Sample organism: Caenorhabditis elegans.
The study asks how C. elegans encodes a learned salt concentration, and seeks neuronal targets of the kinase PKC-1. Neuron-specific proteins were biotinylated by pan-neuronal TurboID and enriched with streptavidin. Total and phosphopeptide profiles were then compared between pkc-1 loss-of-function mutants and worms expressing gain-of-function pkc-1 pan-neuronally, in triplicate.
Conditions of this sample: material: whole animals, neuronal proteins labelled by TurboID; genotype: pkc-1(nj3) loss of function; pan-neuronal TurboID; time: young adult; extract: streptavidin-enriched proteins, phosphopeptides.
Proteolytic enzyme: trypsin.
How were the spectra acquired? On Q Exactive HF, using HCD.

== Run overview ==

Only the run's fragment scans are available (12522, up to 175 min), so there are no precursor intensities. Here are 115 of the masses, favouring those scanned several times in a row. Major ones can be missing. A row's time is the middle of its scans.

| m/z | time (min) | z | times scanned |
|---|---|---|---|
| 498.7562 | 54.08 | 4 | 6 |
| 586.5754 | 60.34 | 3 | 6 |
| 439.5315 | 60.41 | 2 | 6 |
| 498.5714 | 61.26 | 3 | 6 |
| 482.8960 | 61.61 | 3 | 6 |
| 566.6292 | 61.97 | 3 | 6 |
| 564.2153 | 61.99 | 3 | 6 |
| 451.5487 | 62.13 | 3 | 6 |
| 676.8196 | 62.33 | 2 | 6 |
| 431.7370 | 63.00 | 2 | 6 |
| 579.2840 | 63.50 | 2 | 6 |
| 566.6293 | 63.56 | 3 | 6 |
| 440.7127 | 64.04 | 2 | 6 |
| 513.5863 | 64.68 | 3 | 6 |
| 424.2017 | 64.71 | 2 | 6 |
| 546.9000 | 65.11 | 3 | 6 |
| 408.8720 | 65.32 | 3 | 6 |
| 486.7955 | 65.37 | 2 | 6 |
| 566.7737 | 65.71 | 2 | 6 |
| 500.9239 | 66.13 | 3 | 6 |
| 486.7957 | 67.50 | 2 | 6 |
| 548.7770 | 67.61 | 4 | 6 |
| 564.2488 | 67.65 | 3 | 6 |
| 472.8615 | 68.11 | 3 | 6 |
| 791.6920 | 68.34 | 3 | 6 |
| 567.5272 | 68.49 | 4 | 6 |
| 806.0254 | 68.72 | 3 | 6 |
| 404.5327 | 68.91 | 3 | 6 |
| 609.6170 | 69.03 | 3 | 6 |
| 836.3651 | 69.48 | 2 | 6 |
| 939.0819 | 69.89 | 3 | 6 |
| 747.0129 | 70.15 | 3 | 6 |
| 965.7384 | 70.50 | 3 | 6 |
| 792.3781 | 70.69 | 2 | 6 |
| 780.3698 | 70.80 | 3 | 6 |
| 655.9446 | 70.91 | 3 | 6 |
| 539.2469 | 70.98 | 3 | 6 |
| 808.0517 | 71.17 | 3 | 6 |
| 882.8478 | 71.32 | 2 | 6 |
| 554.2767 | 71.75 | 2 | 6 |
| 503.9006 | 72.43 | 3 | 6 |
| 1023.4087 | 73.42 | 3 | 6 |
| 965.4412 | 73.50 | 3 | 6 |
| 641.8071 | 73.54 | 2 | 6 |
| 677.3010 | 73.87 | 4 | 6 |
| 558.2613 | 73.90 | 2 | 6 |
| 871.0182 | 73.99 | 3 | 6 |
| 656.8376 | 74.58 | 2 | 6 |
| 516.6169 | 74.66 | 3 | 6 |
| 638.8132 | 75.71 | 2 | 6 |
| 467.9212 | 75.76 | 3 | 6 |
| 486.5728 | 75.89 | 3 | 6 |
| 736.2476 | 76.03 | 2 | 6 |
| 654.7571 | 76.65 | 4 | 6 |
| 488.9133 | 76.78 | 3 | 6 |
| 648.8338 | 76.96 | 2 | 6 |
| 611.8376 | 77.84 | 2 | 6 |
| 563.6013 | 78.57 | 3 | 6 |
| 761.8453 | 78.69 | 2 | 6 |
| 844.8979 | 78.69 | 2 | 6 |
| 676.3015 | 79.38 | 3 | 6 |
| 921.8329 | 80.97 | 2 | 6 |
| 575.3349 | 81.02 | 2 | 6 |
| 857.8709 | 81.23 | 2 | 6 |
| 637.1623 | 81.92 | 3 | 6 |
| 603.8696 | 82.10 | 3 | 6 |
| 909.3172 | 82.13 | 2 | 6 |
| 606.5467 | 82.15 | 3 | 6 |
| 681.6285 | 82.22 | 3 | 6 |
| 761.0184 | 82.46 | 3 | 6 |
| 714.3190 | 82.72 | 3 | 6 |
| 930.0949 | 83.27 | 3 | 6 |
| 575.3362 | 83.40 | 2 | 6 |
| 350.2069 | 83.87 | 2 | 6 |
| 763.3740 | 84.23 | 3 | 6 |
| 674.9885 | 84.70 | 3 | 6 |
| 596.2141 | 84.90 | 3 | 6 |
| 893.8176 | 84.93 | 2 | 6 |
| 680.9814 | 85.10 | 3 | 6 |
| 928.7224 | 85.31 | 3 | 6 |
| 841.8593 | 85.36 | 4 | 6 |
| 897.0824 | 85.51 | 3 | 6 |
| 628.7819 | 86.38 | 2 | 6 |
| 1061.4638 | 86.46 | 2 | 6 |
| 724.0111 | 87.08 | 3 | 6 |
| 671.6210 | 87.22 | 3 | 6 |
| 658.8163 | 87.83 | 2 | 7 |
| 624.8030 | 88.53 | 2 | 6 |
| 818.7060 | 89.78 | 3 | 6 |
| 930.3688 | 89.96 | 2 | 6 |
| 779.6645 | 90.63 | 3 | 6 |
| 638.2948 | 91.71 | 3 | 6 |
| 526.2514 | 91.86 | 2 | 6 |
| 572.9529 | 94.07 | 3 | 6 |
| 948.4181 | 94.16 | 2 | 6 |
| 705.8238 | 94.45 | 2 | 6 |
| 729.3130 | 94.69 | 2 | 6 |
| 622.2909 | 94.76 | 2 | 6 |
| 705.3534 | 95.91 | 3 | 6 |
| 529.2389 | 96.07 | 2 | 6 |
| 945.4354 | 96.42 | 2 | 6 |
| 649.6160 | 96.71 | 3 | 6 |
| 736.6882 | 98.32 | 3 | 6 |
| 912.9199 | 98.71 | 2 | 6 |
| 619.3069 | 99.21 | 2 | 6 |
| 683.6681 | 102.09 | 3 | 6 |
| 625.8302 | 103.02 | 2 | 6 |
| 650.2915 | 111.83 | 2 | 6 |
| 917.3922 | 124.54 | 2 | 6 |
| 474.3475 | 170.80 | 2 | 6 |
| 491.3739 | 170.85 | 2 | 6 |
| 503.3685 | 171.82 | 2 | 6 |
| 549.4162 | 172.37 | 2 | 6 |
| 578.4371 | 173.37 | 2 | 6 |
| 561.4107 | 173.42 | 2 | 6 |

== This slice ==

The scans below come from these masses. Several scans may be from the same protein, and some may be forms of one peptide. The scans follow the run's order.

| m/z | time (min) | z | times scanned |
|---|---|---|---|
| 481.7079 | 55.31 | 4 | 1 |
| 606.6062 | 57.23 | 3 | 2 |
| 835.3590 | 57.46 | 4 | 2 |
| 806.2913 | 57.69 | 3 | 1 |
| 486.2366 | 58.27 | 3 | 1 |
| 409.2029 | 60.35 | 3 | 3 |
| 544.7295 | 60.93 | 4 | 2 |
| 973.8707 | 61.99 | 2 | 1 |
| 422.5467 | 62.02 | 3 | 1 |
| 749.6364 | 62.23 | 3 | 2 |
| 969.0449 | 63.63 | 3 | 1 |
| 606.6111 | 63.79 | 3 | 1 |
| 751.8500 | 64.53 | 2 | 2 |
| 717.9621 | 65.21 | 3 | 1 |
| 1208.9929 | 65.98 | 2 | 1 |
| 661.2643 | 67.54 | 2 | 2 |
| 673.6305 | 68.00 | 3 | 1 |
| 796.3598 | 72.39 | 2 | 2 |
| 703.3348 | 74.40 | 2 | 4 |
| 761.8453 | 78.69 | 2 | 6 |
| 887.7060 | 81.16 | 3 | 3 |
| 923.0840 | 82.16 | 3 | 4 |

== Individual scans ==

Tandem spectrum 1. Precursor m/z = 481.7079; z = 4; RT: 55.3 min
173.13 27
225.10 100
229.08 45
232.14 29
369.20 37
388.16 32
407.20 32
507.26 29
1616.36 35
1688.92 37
Top hit: SHYNS(ph)QNSLNSDKHGR
Posterior probability: 80%
Close rivals: another sequence or form, 20%
From: RRM domain-containing protein (CELE_H05C05.1, H2L0A8), if the peptide is right
Peak identities: [(232.14, "y(2)"), (369.20, "y(3)"), (407.20, "y(7)²⁺"), (507.26, "y(9)²⁺"), (225.10, "b(2)"), (388.16, "b(3)")]

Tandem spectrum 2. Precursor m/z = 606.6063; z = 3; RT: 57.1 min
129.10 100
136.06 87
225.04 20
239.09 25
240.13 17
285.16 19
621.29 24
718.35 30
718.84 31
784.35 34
Top hit: KSS(ph)PPAEEKYSNSGTR
Posterior probability: 75%
Close rivals: KS(ph)SPPAEEKYSNSGTR, 10%
The peaks do not settle the modification site.
From: WW domain-containing protein (wac-1.1, A0A5S9MND1)
Peak identities (top candidate): [(621.29, "y(6)"), (784.35, "y(7)"), (718.35, "y(13)²⁺"), (285.16, "b(3)-H3PO4"), (240.13, "b(5)-H3PO4²⁺"), (718.84, "y(13)²⁺ 13C")]

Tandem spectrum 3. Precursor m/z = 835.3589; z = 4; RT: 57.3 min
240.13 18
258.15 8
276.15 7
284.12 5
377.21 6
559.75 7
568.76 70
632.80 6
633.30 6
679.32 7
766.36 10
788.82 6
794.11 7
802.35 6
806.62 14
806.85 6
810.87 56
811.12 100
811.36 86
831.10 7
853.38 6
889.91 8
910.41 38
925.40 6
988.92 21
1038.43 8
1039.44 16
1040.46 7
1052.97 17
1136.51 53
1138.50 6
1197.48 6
Top hit: S(ph)GGDDDRQQQQHQNSIAEKPEGSSSGSATEK
Posterior probability: 75%
Close rivals: SGGDDDRQQQQHQNS(ph)IAEKPEGSSSGSATEK, 15%
The peaks do not settle the modification site.
From: RRM domain-containing protein (CELE_H05C05.1, H2L0A8)
Peak identities (top candidate): [(276.15, "y(2)"), (377.21, "y(3)"), (679.32, "y(7)"), (766.36, "y(8)"), (853.38, "y(9)"), (910.41, "y(10)"), (1039.44, "y(11)"), (1136.51, "y(12)"), (568.76, "y(12)²⁺"), (632.80, "y(13)²⁺"), (889.91, "y(18)²⁺"), (258.15, "y(2)-H2O"), (559.75, "y(12)-H2O²⁺"), (1197.48, "b(11)-H3PO4"), (788.82, "b(14)-H3PO4²⁺"), (988.92, "b(18)-H3PO4²⁺"), (1052.97, "b(19)-H3PO4²⁺"), (810.87, "prec-H3PO4⁴⁺"), (831.10, "prec-NH3⁴⁺"), (284.12, "internal PEG"), (633.30, "y(13)²⁺ 13C"), (811.12, "prec-H3PO4⁴⁺ 13C"), (811.36, "prec-H3PO4⁴⁺ 13C2")]

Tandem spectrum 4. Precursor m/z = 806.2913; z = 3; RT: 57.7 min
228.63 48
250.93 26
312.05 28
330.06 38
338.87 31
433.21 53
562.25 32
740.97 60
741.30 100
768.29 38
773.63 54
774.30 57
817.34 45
Top hit: RFEENKDEGDS(ph)DGS(ph)EESGNR
Posterior probability: 60%
Close rivals: another sequence or form, 40%
From: Chromodomain and Helicase Domain protein (chd-7, O61845), if the peptide is right
Peak identities: [(433.21, "b(3)"), (562.25, "b(4)"), (817.34, "y(8)-H3PO4"), (773.63, "prec-H3PO4³⁺")]

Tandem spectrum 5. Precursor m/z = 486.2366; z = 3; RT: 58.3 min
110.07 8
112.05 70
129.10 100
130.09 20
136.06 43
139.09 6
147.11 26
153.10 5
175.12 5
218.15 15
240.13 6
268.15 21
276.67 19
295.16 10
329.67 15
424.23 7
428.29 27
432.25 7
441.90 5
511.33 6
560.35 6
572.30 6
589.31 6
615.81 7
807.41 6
Top hit: KSPRT(ph)PTT(ph)PLAK
Posterior probability: 70%
Close rivals: KS(ph)PRTPTT(ph)PLAK, 20%; KSPRT(ph)PT(ph)TPLAK, 5%
The peaks do not settle the modification site.
From: Phosphotransferase (hxk-2, Q9XU15)
Peak identities (top candidate): [(147.11, "y(1)"), (218.15, "y(2)"), (428.29, "y(4)"), (807.41, "y(7)"), (129.10, "y(1)-H2O"), (130.09, "y(1)-NH3"), (511.33, "y(5)-H3PO4"), (572.30, "y(10)-H3PO4²⁺"), (615.81, "y(11)-H3PO4²⁺"), (276.67, "b(5)-H3PO4²⁺")]

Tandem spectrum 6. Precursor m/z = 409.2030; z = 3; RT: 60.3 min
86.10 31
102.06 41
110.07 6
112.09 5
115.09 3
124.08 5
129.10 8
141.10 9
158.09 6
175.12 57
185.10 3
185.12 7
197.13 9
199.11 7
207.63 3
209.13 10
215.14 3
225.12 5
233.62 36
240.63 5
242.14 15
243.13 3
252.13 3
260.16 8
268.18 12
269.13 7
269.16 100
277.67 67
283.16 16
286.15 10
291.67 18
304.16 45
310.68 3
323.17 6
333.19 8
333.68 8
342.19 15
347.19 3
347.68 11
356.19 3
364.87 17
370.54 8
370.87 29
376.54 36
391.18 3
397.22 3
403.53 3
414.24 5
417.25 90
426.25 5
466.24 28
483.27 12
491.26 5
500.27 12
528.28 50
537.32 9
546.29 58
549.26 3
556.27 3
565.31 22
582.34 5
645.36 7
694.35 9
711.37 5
Top hit: KRES(ph)VELER
Posterior probability: 99%
From: RRM domain-containing protein (CELE_H05C05.1, H2L0A8)
Peak identities: [(175.12, "y(1)"), (304.16, "y(2)"), (417.25, "y(3)"), (209.13, "y(3)²⁺"), (546.29, "y(4)"), (645.36, "y(5)"), (549.26, "y(8)²⁺"), (414.24, "b(3)"), (207.63, "b(3)²⁺"), (158.09, "y(1)-NH3"), (286.15, "y(2)-H2O"), (528.28, "y(4)-H2O"), (500.27, "y(8)-H3PO4²⁺"), (268.18, "b(2)-NH3"), (397.22, "b(3)-NH3"), (199.11, "b(3)-NH3²⁺"), (483.27, "b(4)-H3PO4"), (242.14, "b(4)-H3PO4²⁺"), (582.34, "b(5)-H3PO4"), (291.67, "b(5)-H3PO4²⁺"), (711.37, "b(6)-H3PO4"), (356.19, "b(6)-H3PO4²⁺"), (376.54, "prec-H3PO4³⁺"), (403.53, "prec-NH3³⁺"), (215.14, "internal EL-CO"), (225.12, "internal EL-H2O"), (243.13, "internal EL"), (86.10, "immonium L/I"), (102.06, "immonium E"), (112.09, "immonium R-NH3")]

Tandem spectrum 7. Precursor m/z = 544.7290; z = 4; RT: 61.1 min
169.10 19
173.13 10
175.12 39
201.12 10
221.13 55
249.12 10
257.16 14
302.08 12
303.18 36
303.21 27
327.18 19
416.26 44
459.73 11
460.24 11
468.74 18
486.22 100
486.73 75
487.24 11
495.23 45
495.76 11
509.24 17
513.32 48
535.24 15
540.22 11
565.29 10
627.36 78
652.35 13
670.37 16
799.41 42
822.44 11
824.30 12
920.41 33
Top hit: QNS(ph)SGRDDYHHGN(deam)GGPLQR
Posterior probability: 90%
From: RRM domain-containing protein (CELE_H05C05.1, H2L0A8)
Peak identities: [(175.12, "y(1)"), (303.18, "y(2)"), (416.26, "y(3)"), (513.32, "y(4)"), (257.16, "y(4)²⁺"), (627.36, "y(6)"), (799.41, "y(8)"), (468.74, "y(9)²⁺"), (540.22, "prec-H2O⁴⁺")]

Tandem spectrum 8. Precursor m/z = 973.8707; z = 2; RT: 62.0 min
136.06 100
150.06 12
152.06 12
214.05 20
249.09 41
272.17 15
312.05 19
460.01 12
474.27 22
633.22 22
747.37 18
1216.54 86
Top hit: TM(ox)AES(ph)DPENESADTTPR
Posterior probability: 90%
From: Phosphoinositide phospholipase C (pll-1, Q8IA76)
Peak identities: [(272.17, "y(2)"), (474.27, "y(4)"), (747.37, "y(7)"), (1216.54, "y(11)"), (249.09, "b(2)"), (633.22, "b(6)-H3PO4")]

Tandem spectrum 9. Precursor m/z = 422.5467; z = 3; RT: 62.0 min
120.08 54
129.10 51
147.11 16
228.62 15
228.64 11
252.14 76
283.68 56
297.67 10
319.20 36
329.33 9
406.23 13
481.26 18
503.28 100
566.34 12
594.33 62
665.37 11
Top hit: SRAPS(ph)LAPSTAK
Posterior probability: 60%
Close rivals: S(ph)RAPSLAPSTAK, 35%
The peaks do not settle the modification site.
From: Acetylcholine receptor subunit alpha-type deg-3 (deg-3, P54244)
Peak identities (top candidate): [(147.11, "y(1)"), (319.20, "y(3)"), (406.23, "y(4)"), (503.28, "y(5)"), (252.14, "y(5)²⁺"), (129.10, "y(1)-H2O"), (481.26, "b(5)-H3PO4"), (594.33, "b(6)-H3PO4"), (297.67, "b(6)-H3PO4²⁺"), (665.37, "b(7)-H3PO4")]

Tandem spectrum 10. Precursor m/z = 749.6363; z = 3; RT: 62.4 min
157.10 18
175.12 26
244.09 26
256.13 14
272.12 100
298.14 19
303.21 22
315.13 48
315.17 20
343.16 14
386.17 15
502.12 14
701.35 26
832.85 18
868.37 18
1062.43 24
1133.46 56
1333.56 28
Top hit: VGDAAATTEAEADS(ph)DDESEKR
Posterior probability: 60%
Close rivals: VGDAAATTEAEADSDDES(ph)EKR, 35%
The peaks do not settle the modification site.
From: Phosphatidylserine synthase (pssy-1, Q09643)
Peak identities (top candidate): [(175.12, "y(1)"), (303.21, "y(2)"), (157.10, "b(2)"), (272.12, "b(3)"), (343.16, "b(4)"), (1062.43, "y(9)-H3PO4"), (1133.46, "y(10)-H3PO4"), (1333.56, "y(12)-H3PO4"), (832.85, "y(15)-H3PO4²⁺"), (868.37, "y(16)-H3PO4²⁺"), (315.17, "a(4)"), (244.09, "internal GDA"), (315.13, "internal GDAA")]

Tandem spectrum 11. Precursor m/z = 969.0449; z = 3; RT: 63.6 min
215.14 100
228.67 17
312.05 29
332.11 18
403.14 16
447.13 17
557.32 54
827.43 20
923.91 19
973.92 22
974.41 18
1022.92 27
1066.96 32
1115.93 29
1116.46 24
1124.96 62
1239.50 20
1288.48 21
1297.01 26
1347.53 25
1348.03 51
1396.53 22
Top hit: ITDDDDGETEEADGGETTENSS(ph)PERR
Posterior probability: 50%
Close rivals: another sequence or form, 50%
From: RRM domain-containing protein (CELE_H05C05.1, H2L0A8), if the peptide is right
Peak identities: [(557.32, "y(4)"), (1022.92, "y(18)²⁺"), (1115.93, "y(20)²⁺"), (1288.48, "y(23)²⁺"), (1396.53, "y(25)²⁺"), (215.14, "b(2)"), (1239.50, "y(10)-NH3"), (973.92, "y(18)-H3PO4²⁺"), (1066.96, "y(20)-H3PO4²⁺"), (1297.01, "y(24)-H3PO4²⁺"), (1347.53, "y(25)-H3PO4²⁺"), (332.11, "internal TDD"), (447.13, "internal TDDD"), (1348.03, "y(25)-H3PO4²⁺ 13C")]

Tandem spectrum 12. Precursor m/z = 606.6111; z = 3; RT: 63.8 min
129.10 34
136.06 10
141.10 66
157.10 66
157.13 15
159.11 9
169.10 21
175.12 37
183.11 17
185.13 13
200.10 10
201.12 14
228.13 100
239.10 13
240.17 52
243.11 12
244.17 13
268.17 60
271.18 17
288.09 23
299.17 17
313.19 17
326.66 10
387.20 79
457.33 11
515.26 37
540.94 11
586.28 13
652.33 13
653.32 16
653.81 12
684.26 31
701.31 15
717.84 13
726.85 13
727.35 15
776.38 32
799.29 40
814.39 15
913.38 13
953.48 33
Top hit: S(ph)VVEQNQSTIHQPDR
Posterior probability: 99%
From: WD_REPEATS_REGION domain-containing protein (rbc-2, Q9BL05)
Peak identities: [(175.12, "y(1)"), (387.20, "y(3)"), (515.26, "y(4)"), (326.66, "y(5)²⁺"), (953.48, "y(8)"), (726.85, "y(12)²⁺"), (776.38, "y(13)²⁺"), (653.32, "y(11)-H2O²⁺"), (653.81, "y(11)-NH3²⁺"), (717.84, "y(12)-H2O²⁺"), (169.10, "b(2)-H3PO4"), (268.17, "b(3)-H3PO4"), (727.35, "y(12)²⁺ 13C")]

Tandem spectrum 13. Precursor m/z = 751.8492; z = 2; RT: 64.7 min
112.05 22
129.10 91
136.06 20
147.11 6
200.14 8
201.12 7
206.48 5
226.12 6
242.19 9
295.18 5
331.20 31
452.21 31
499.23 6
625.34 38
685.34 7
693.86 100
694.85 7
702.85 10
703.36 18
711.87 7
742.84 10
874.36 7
Top hit: KLC(cam)NLTSTSS(ph)PSK
Posterior probability: 45%
Close rivals: KLC(cam)NLTSTS(ph)SPSK, 15%; KLC(cam)NLTS(ph)TSSPSK, 10%; KLC(cam)NLTST(ph)SSPSK, 10%; another sequence or form, 20%
The peaks do not settle the modification site.
From: RRM domain-containing protein (CELE_H05C05.1, H2L0A8), if the peptide is right
Peak identities (top candidate): [(147.11, "y(1)"), (331.20, "y(3)"), (874.36, "y(8)"), (242.19, "b(2)"), (129.10, "y(1)-H2O"), (499.23, "b(4)-NH3"), (702.85, "prec-H3PO4²⁺"), (742.84, "prec-H2O²⁺")]

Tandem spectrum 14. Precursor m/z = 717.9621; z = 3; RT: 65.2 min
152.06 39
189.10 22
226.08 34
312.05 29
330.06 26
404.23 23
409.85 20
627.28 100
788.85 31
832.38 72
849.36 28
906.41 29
Top hit: SS(ph)SFSSFNHNKSENDTQR
Posterior probability: 25%
Close rivals: S(ph)SSFSSFNHNKSENDTQR, 20%; SSS(ph)FSSFNHNKSENDTQR, 10%; another sequence or form, 45%
The peaks do not settle the modification site.
From: GRIP domain-containing protein (CELE_T23F2.2, A0A5E4LZM9), if the peptide is right
Peak identities (top candidate): [(404.23, "y(3)"), (849.36, "y(7)"), (788.85, "y(13)²⁺"), (832.38, "y(14)²⁺")]

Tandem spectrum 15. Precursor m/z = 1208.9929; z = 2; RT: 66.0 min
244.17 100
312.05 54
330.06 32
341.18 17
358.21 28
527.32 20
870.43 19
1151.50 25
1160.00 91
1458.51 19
Top hit: KAVEVNNDS(ph)DDNEEQYENPK
Posterior probability: 55%
Close rivals: KAVEVNNDSDDNEEQY(ph)ENPK, 5%; another sequence or form, 40%
The peaks do not settle the modification site.
From: Serine/threonine-protein kinase VRK1 (vrk-1, Q19848), if the peptide is right
Peak identities (top candidate): [(244.17, "y(2)"), (358.21, "y(3)"), (527.32, "b(5)"), (870.43, "b(8)"), (341.18, "y(3)-NH3"), (1160.00, "prec-H3PO4²⁺")]

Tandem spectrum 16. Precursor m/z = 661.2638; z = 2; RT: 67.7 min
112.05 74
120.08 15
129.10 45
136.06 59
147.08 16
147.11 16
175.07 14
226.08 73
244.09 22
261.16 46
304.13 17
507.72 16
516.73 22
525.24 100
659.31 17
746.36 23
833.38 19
Top hit: SSS(ph)FSSFNHNK
Posterior probability: 95%
From: GRIP domain-containing protein (CELE_T23F2.2, A0A5E4LZM9)
Peak identities: [(147.11, "y(1)"), (261.16, "y(2)"), (746.36, "y(6)"), (833.38, "y(7)"), (175.07, "b(2)"), (129.10, "y(1)-H2O"), (525.24, "y(9)-H3PO4²⁺"), (244.09, "b(3)-H3PO4"), (147.08, "a(2)"), (120.08, "immonium F")]

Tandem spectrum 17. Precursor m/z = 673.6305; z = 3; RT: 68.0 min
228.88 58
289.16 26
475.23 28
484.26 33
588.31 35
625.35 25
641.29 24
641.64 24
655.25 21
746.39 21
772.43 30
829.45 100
Top hit: S(ph)M(ox)DGRPSPEHGAIIGENR
Posterior probability: 45%
Close rivals: SM(ox)DGRPS(ph)PEHGAIIGENR, 45%
The peaks do not settle the modification site.
From: WW domain-containing protein (wac-1.1, A0A5S9MND1)
Peak identities (top candidate): [(289.16, "y(2)"), (475.23, "y(4)"), (588.31, "y(5)"), (772.43, "y(7)"), (829.45, "y(8)")]

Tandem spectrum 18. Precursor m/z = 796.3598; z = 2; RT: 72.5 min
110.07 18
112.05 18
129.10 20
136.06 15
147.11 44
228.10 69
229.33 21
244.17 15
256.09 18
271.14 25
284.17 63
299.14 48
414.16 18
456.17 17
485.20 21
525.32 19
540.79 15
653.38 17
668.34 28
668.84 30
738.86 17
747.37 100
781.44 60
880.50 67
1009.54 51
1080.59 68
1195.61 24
Top hit: SAS(ph)ADAEVQQLQHK
Posterior probability: 98%
From: Chromodomain and Helicase Domain protein (chd-7, O61845)
Peak identities: [(147.11, "y(1)"), (284.17, "y(2)"), (525.32, "y(4)"), (653.38, "y(5)"), (781.44, "y(6)"), (880.50, "y(7)"), (1009.54, "y(8)"), (1080.59, "y(9)"), (540.79, "y(9)²⁺"), (1195.61, "y(10)"), (129.10, "y(1)-H2O"), (668.34, "y(12)-H3PO4²⁺"), (228.10, "b(3)-H3PO4"), (299.14, "b(4)-H3PO4"), (414.16, "b(5)-H3PO4"), (485.20, "b(6)-H3PO4"), (747.37, "prec-H3PO4²⁺"), (110.07, "immonium H"), (668.84, "y(12)-H3PO4²⁺ 13C")]

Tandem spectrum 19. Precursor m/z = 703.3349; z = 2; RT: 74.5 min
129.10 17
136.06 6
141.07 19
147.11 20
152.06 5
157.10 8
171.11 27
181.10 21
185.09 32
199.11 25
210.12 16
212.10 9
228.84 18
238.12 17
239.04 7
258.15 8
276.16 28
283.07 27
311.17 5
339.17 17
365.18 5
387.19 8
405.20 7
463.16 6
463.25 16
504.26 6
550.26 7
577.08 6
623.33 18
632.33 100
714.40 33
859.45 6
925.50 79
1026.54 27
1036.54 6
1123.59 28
Top hit: TT(ph)PTPNPIVEEK
Posterior probability: 85%
Close rivals: T(ph)TPTPNPIVEEK, 15%
The peaks do not settle the modification site.
From: BSD domain-containing protein (C16C2.4, A0A2K5ATM8)
Peak identities (top candidate): [(147.11, "y(1)"), (276.16, "y(2)"), (405.20, "y(3)"), (504.26, "y(4)"), (714.40, "y(6)"), (925.50, "y(8)"), (463.25, "y(8)²⁺"), (1026.54, "y(9)"), (1123.59, "y(10)"), (283.07, "b(2)"), (129.10, "y(1)-H2O"), (258.15, "y(2)-H2O"), (387.19, "y(3)-H2O"), (185.09, "b(2)-H3PO4"), (463.16, "b(4)-H2O"), (171.11, "internal PT-CO"), (181.10, "internal PT-H2O"), (199.11, "internal PT"), (212.10, "internal PN")]

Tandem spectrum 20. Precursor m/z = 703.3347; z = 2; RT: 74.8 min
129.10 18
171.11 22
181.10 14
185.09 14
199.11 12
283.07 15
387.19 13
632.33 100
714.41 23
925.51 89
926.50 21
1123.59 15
Same precursor as scan 19 and at about the same time. The peaks in common include scan 19's b(2), y(6), y(8) and y(10).
Top hit: TT(ph)PTPNPIVEEK
Posterior probability: 75%
Close rivals: T(ph)TPTPNPIVEEK, 15%
The peaks do not settle the modification site.
From: BSD domain-containing protein (C16C2.4, A0A2K5ATM8)
Peak identities (top candidate): [(714.41, "y(6)"), (925.51, "y(8)"), (1123.59, "y(10)"), (283.07, "b(2)"), (129.10, "y(1)-H2O"), (387.19, "y(3)-H2O"), (185.09, "b(2)-H3PO4"), (171.11, "internal PT-CO"), (181.10, "internal PT-H2O"), (199.11, "internal PT")]

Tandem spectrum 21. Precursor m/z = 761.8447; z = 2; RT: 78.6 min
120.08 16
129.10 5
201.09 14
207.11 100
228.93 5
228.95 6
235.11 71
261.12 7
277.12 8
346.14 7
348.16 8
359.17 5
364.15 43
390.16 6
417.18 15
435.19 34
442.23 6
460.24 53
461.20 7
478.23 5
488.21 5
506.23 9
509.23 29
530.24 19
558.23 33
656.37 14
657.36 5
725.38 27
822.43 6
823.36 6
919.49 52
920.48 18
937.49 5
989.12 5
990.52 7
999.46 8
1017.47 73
Top hit: SFEAAPPS(ph)PVPSEK
Posterior probability: 99%
From: Protein tfg-1 (tfg-1, Q9U1W1)
Peak identities: [(460.24, "y(4)"), (656.37, "y(6)"), (823.36, "y(7)"), (1017.47, "y(9)"), (509.23, "y(9)²⁺"), (235.11, "b(2)"), (364.15, "b(3)"), (435.19, "b(4)"), (506.23, "b(5)"), (129.10, "y(1)-H2O"), (442.23, "y(4)-H2O"), (725.38, "y(7)-H3PO4"), (822.43, "y(8)-H3PO4"), (919.49, "y(9)-H3PO4"), (999.46, "y(9)-H2O"), (990.52, "y(10)-H3PO4"), (346.14, "b(3)-H2O"), (417.18, "b(4)-H2O"), (488.21, "b(5)-H2O"), (207.11, "a(2)"), (201.09, "internal EA"), (277.12, "internal FE"), (348.16, "internal FEA"), (558.23, "internal PPS(ph)PV"), (120.08, "immonium F")]

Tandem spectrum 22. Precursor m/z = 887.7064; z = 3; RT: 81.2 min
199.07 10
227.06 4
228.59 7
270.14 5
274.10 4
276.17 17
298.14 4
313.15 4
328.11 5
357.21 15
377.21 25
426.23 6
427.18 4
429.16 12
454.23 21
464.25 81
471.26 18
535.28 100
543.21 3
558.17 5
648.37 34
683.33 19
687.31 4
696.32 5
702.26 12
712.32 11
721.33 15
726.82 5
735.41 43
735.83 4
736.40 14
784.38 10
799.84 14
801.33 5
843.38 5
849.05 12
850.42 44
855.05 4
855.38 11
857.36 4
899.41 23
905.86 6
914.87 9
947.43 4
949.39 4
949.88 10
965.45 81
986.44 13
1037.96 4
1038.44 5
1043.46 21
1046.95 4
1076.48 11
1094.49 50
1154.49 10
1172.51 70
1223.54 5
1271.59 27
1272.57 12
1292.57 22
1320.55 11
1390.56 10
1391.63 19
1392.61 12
Top hit: KLDNPDTDSGEVS(ph)EEDDSLASTTR
Posterior probability: 99%
From: Phosphoinositide phospholipase C (pll-1, Q8IA76)
Peak identities: [(276.17, "y(2)"), (377.21, "y(3)"), (464.25, "y(4)"), (535.28, "y(5)"), (648.37, "y(6)"), (735.41, "y(7)"), (850.42, "y(8)"), (965.45, "y(9)"), (1094.49, "y(10)"), (1223.54, "y(11)"), (1390.56, "y(12)"), (357.21, "b(3)"), (471.26, "b(4)"), (683.33, "b(6)"), (784.38, "b(7)"), (899.41, "b(8)"), (986.44, "b(9)"), (1043.46, "b(10)"), (1172.51, "b(11)"), (1271.59, "b(12)"), (947.43, "y(9)-H2O"), (1076.48, "y(10)-H2O"), (1292.57, "y(12)-H3PO4"), (1391.63, "y(13)-H3PO4"), (696.32, "y(13)-H3PO4²⁺"), (801.33, "y(14)-NH3²⁺"), (1046.95, "y(20)-H3PO4²⁺"), (454.23, "b(4)-NH3"), (1154.49, "b(11)-H2O"), (799.84, "b(15)-H3PO4²⁺"), (857.36, "b(16)-H3PO4²⁺"), (914.87, "b(17)-H3PO4²⁺"), (855.05, "prec-H3PO4³⁺"), (274.10, "internal SGE"), (429.16, "internal PDTD"), (855.38, "prec-H3PO4³⁺ 13C")]

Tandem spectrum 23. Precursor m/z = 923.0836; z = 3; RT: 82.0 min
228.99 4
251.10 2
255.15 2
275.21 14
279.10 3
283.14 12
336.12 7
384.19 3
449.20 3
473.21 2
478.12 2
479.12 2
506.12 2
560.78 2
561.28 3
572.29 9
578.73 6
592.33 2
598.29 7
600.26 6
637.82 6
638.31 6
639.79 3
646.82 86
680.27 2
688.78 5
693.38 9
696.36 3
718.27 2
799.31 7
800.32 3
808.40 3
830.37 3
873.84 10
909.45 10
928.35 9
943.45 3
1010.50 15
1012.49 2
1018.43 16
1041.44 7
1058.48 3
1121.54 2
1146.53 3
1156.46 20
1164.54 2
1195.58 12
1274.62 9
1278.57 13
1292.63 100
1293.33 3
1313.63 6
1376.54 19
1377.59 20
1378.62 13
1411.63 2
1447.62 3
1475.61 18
Top hit: KQM(ox)S(ph)VEELDYGVPGQTTDTTTDKK
Posterior probability: 99%
From: Nucleolar protein 16 (CELE_F49E2.5, A0A4V0IKJ7)
Peak identities: [(275.21, "y(2)"), (592.33, "y(5)"), (693.38, "y(6)"), (808.40, "y(7)"), (909.45, "y(8)"), (1010.50, "y(9)"), (1195.58, "y(11)"), (598.29, "y(11)²⁺"), (1292.63, "y(12)"), (646.82, "y(12)²⁺"), (696.36, "y(13)²⁺"), (799.31, "b(6)"), (928.35, "b(7)"), (1041.44, "b(8)"), (1156.46, "b(9)"), (578.73, "b(9)²⁺"), (1376.54, "b(11)"), (688.78, "b(11)²⁺"), (1475.61, "b(12)"), (1121.54, "y(10)-NH3"), (560.78, "y(10)-H2O²⁺"), (1274.62, "y(12)-H2O"), (637.82, "y(12)-H2O²⁺"), (638.31, "y(12)-NH3²⁺"), (473.21, "b(4)-H3PO4"), (572.29, "b(5)-H3PO4"), (830.37, "b(7)-H3PO4"), (943.45, "b(8)-H3PO4"), (1058.48, "b(9)-H3PO4"), (1278.57, "b(11)-H3PO4"), (639.79, "b(11)-H3PO4²⁺"), (680.27, "b(11)-NH3²⁺"), (1447.62, "a(12)"), (251.10, "internal DY-CO"), (279.10, "internal DY"), (283.14, "internal PGQ"), (336.12, "internal DYG"), (384.19, "internal PGQT"), (449.20, "internal LDYG"), (600.26, "internal PGQTTD"), (561.28, "y(10)-H2O²⁺ 13C")]

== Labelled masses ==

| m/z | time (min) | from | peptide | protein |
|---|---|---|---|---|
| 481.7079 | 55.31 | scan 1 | SHYNS(ph)QNSLNSDKHGR (uncertain) | RRM domain-containing protein (H2L0A8), if the peptide is right |
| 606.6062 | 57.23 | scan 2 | KSS(ph)PPAEEKYSNSGTR (site uncertain) | wac-1.1 |
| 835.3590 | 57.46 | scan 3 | S(ph)GGDDDRQQQQHQNSIAEKPEGSSSGSATEK (site uncertain) | RRM domain-containing protein (H2L0A8) |
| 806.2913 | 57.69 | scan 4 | RFEENKDEGDS(ph)DGS(ph)EESGNR (uncertain) | chd-7, if the peptide is right |
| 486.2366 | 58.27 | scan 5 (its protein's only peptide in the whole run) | KSPRT(ph)PTT(ph)PLAK (site uncertain) | hxk-2 (rests on one peptide) |
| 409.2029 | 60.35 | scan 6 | KRES(ph)VELER | RRM domain-containing protein (H2L0A8) |
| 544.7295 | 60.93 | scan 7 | QNS(ph)SGRDDYHHGN(deam)GGPLQR | RRM domain-containing protein (H2L0A8) |
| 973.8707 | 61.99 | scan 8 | TM(ox)AES(ph)DPENESADTTPR | pll-1 |
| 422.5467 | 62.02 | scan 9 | SRAPS(ph)LAPSTAK (site uncertain) | deg-3 |
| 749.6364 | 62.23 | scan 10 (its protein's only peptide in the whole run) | VGDAAATTEAEADS(ph)DDESEKR (site uncertain) | pssy-1 (rests on one peptide) |
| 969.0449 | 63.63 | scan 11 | ITDDDDGETEEADGGETTENSS(ph)PERR (uncertain) | RRM domain-containing protein (H2L0A8), if the peptide is right |
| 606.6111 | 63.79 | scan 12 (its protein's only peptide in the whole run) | S(ph)VVEQNQSTIHQPDR | rbc-2 (rests on one peptide) |
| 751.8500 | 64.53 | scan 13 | KLC(cam)NLTSTSS(ph)PSK (only a guess) | RRM domain-containing protein (H2L0A8), if the peptide is right |
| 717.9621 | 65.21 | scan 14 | SS(ph)SFSSFNHNKSENDTQR (only a guess) | GRIP domain-containing protein (A0A5E4LZM9), if the peptide is right |
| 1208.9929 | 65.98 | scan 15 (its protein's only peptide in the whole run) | KAVEVNNDS(ph)DDNEEQYENPK (uncertain) | vrk-1, if the peptide is right (rests on one peptide) |
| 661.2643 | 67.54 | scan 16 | SSS(ph)FSSFNHNK | GRIP domain-containing protein (A0A5E4LZM9) |
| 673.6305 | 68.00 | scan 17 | S(ph)M(ox)DGRPSPEHGAIIGENR (site uncertain) | wac-1.1 |
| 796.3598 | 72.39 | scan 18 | SAS(ph)ADAEVQQLQHK | chd-7 |
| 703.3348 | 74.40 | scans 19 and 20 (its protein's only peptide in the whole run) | TT(ph)PTPNPIVEEK (site uncertain) | C16C2.4 (rests on one peptide) |
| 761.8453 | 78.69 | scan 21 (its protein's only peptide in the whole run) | SFEAAPPS(ph)PVPSEK | tfg-1 (rests on one peptide) |
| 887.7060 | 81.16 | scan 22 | KLDNPDTDSGEVS(ph)EEDDSLASTTR | pll-1 |
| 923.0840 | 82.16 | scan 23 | KQM(ox)S(ph)VEELDYGVPGQTTDTTTDKK | Nucleolar protein 16 (A0A4V0IKJ7) |

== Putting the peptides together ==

- Scans 2 and 17: 2 peptides of WW domain-containing protein (wac-1.1, A0A5S9MND1). These scans cover residues 362-395 of its 517 residues.
- Scans 3, 6 and 7: 3 peptides of RRM domain-containing protein (CELE_H05C05.1, H2L0A8). These scans cover residues 325-343, 554-562 and 756-786 of its 903 residues. Scans 1, 11 and 13 may belong here too.
- Scans 8 and 22: 2 peptides of Phosphoinositide phospholipase C (pll-1, Q8IA76). These scans cover residues 2-18 and 510-533 of its 1068 residues.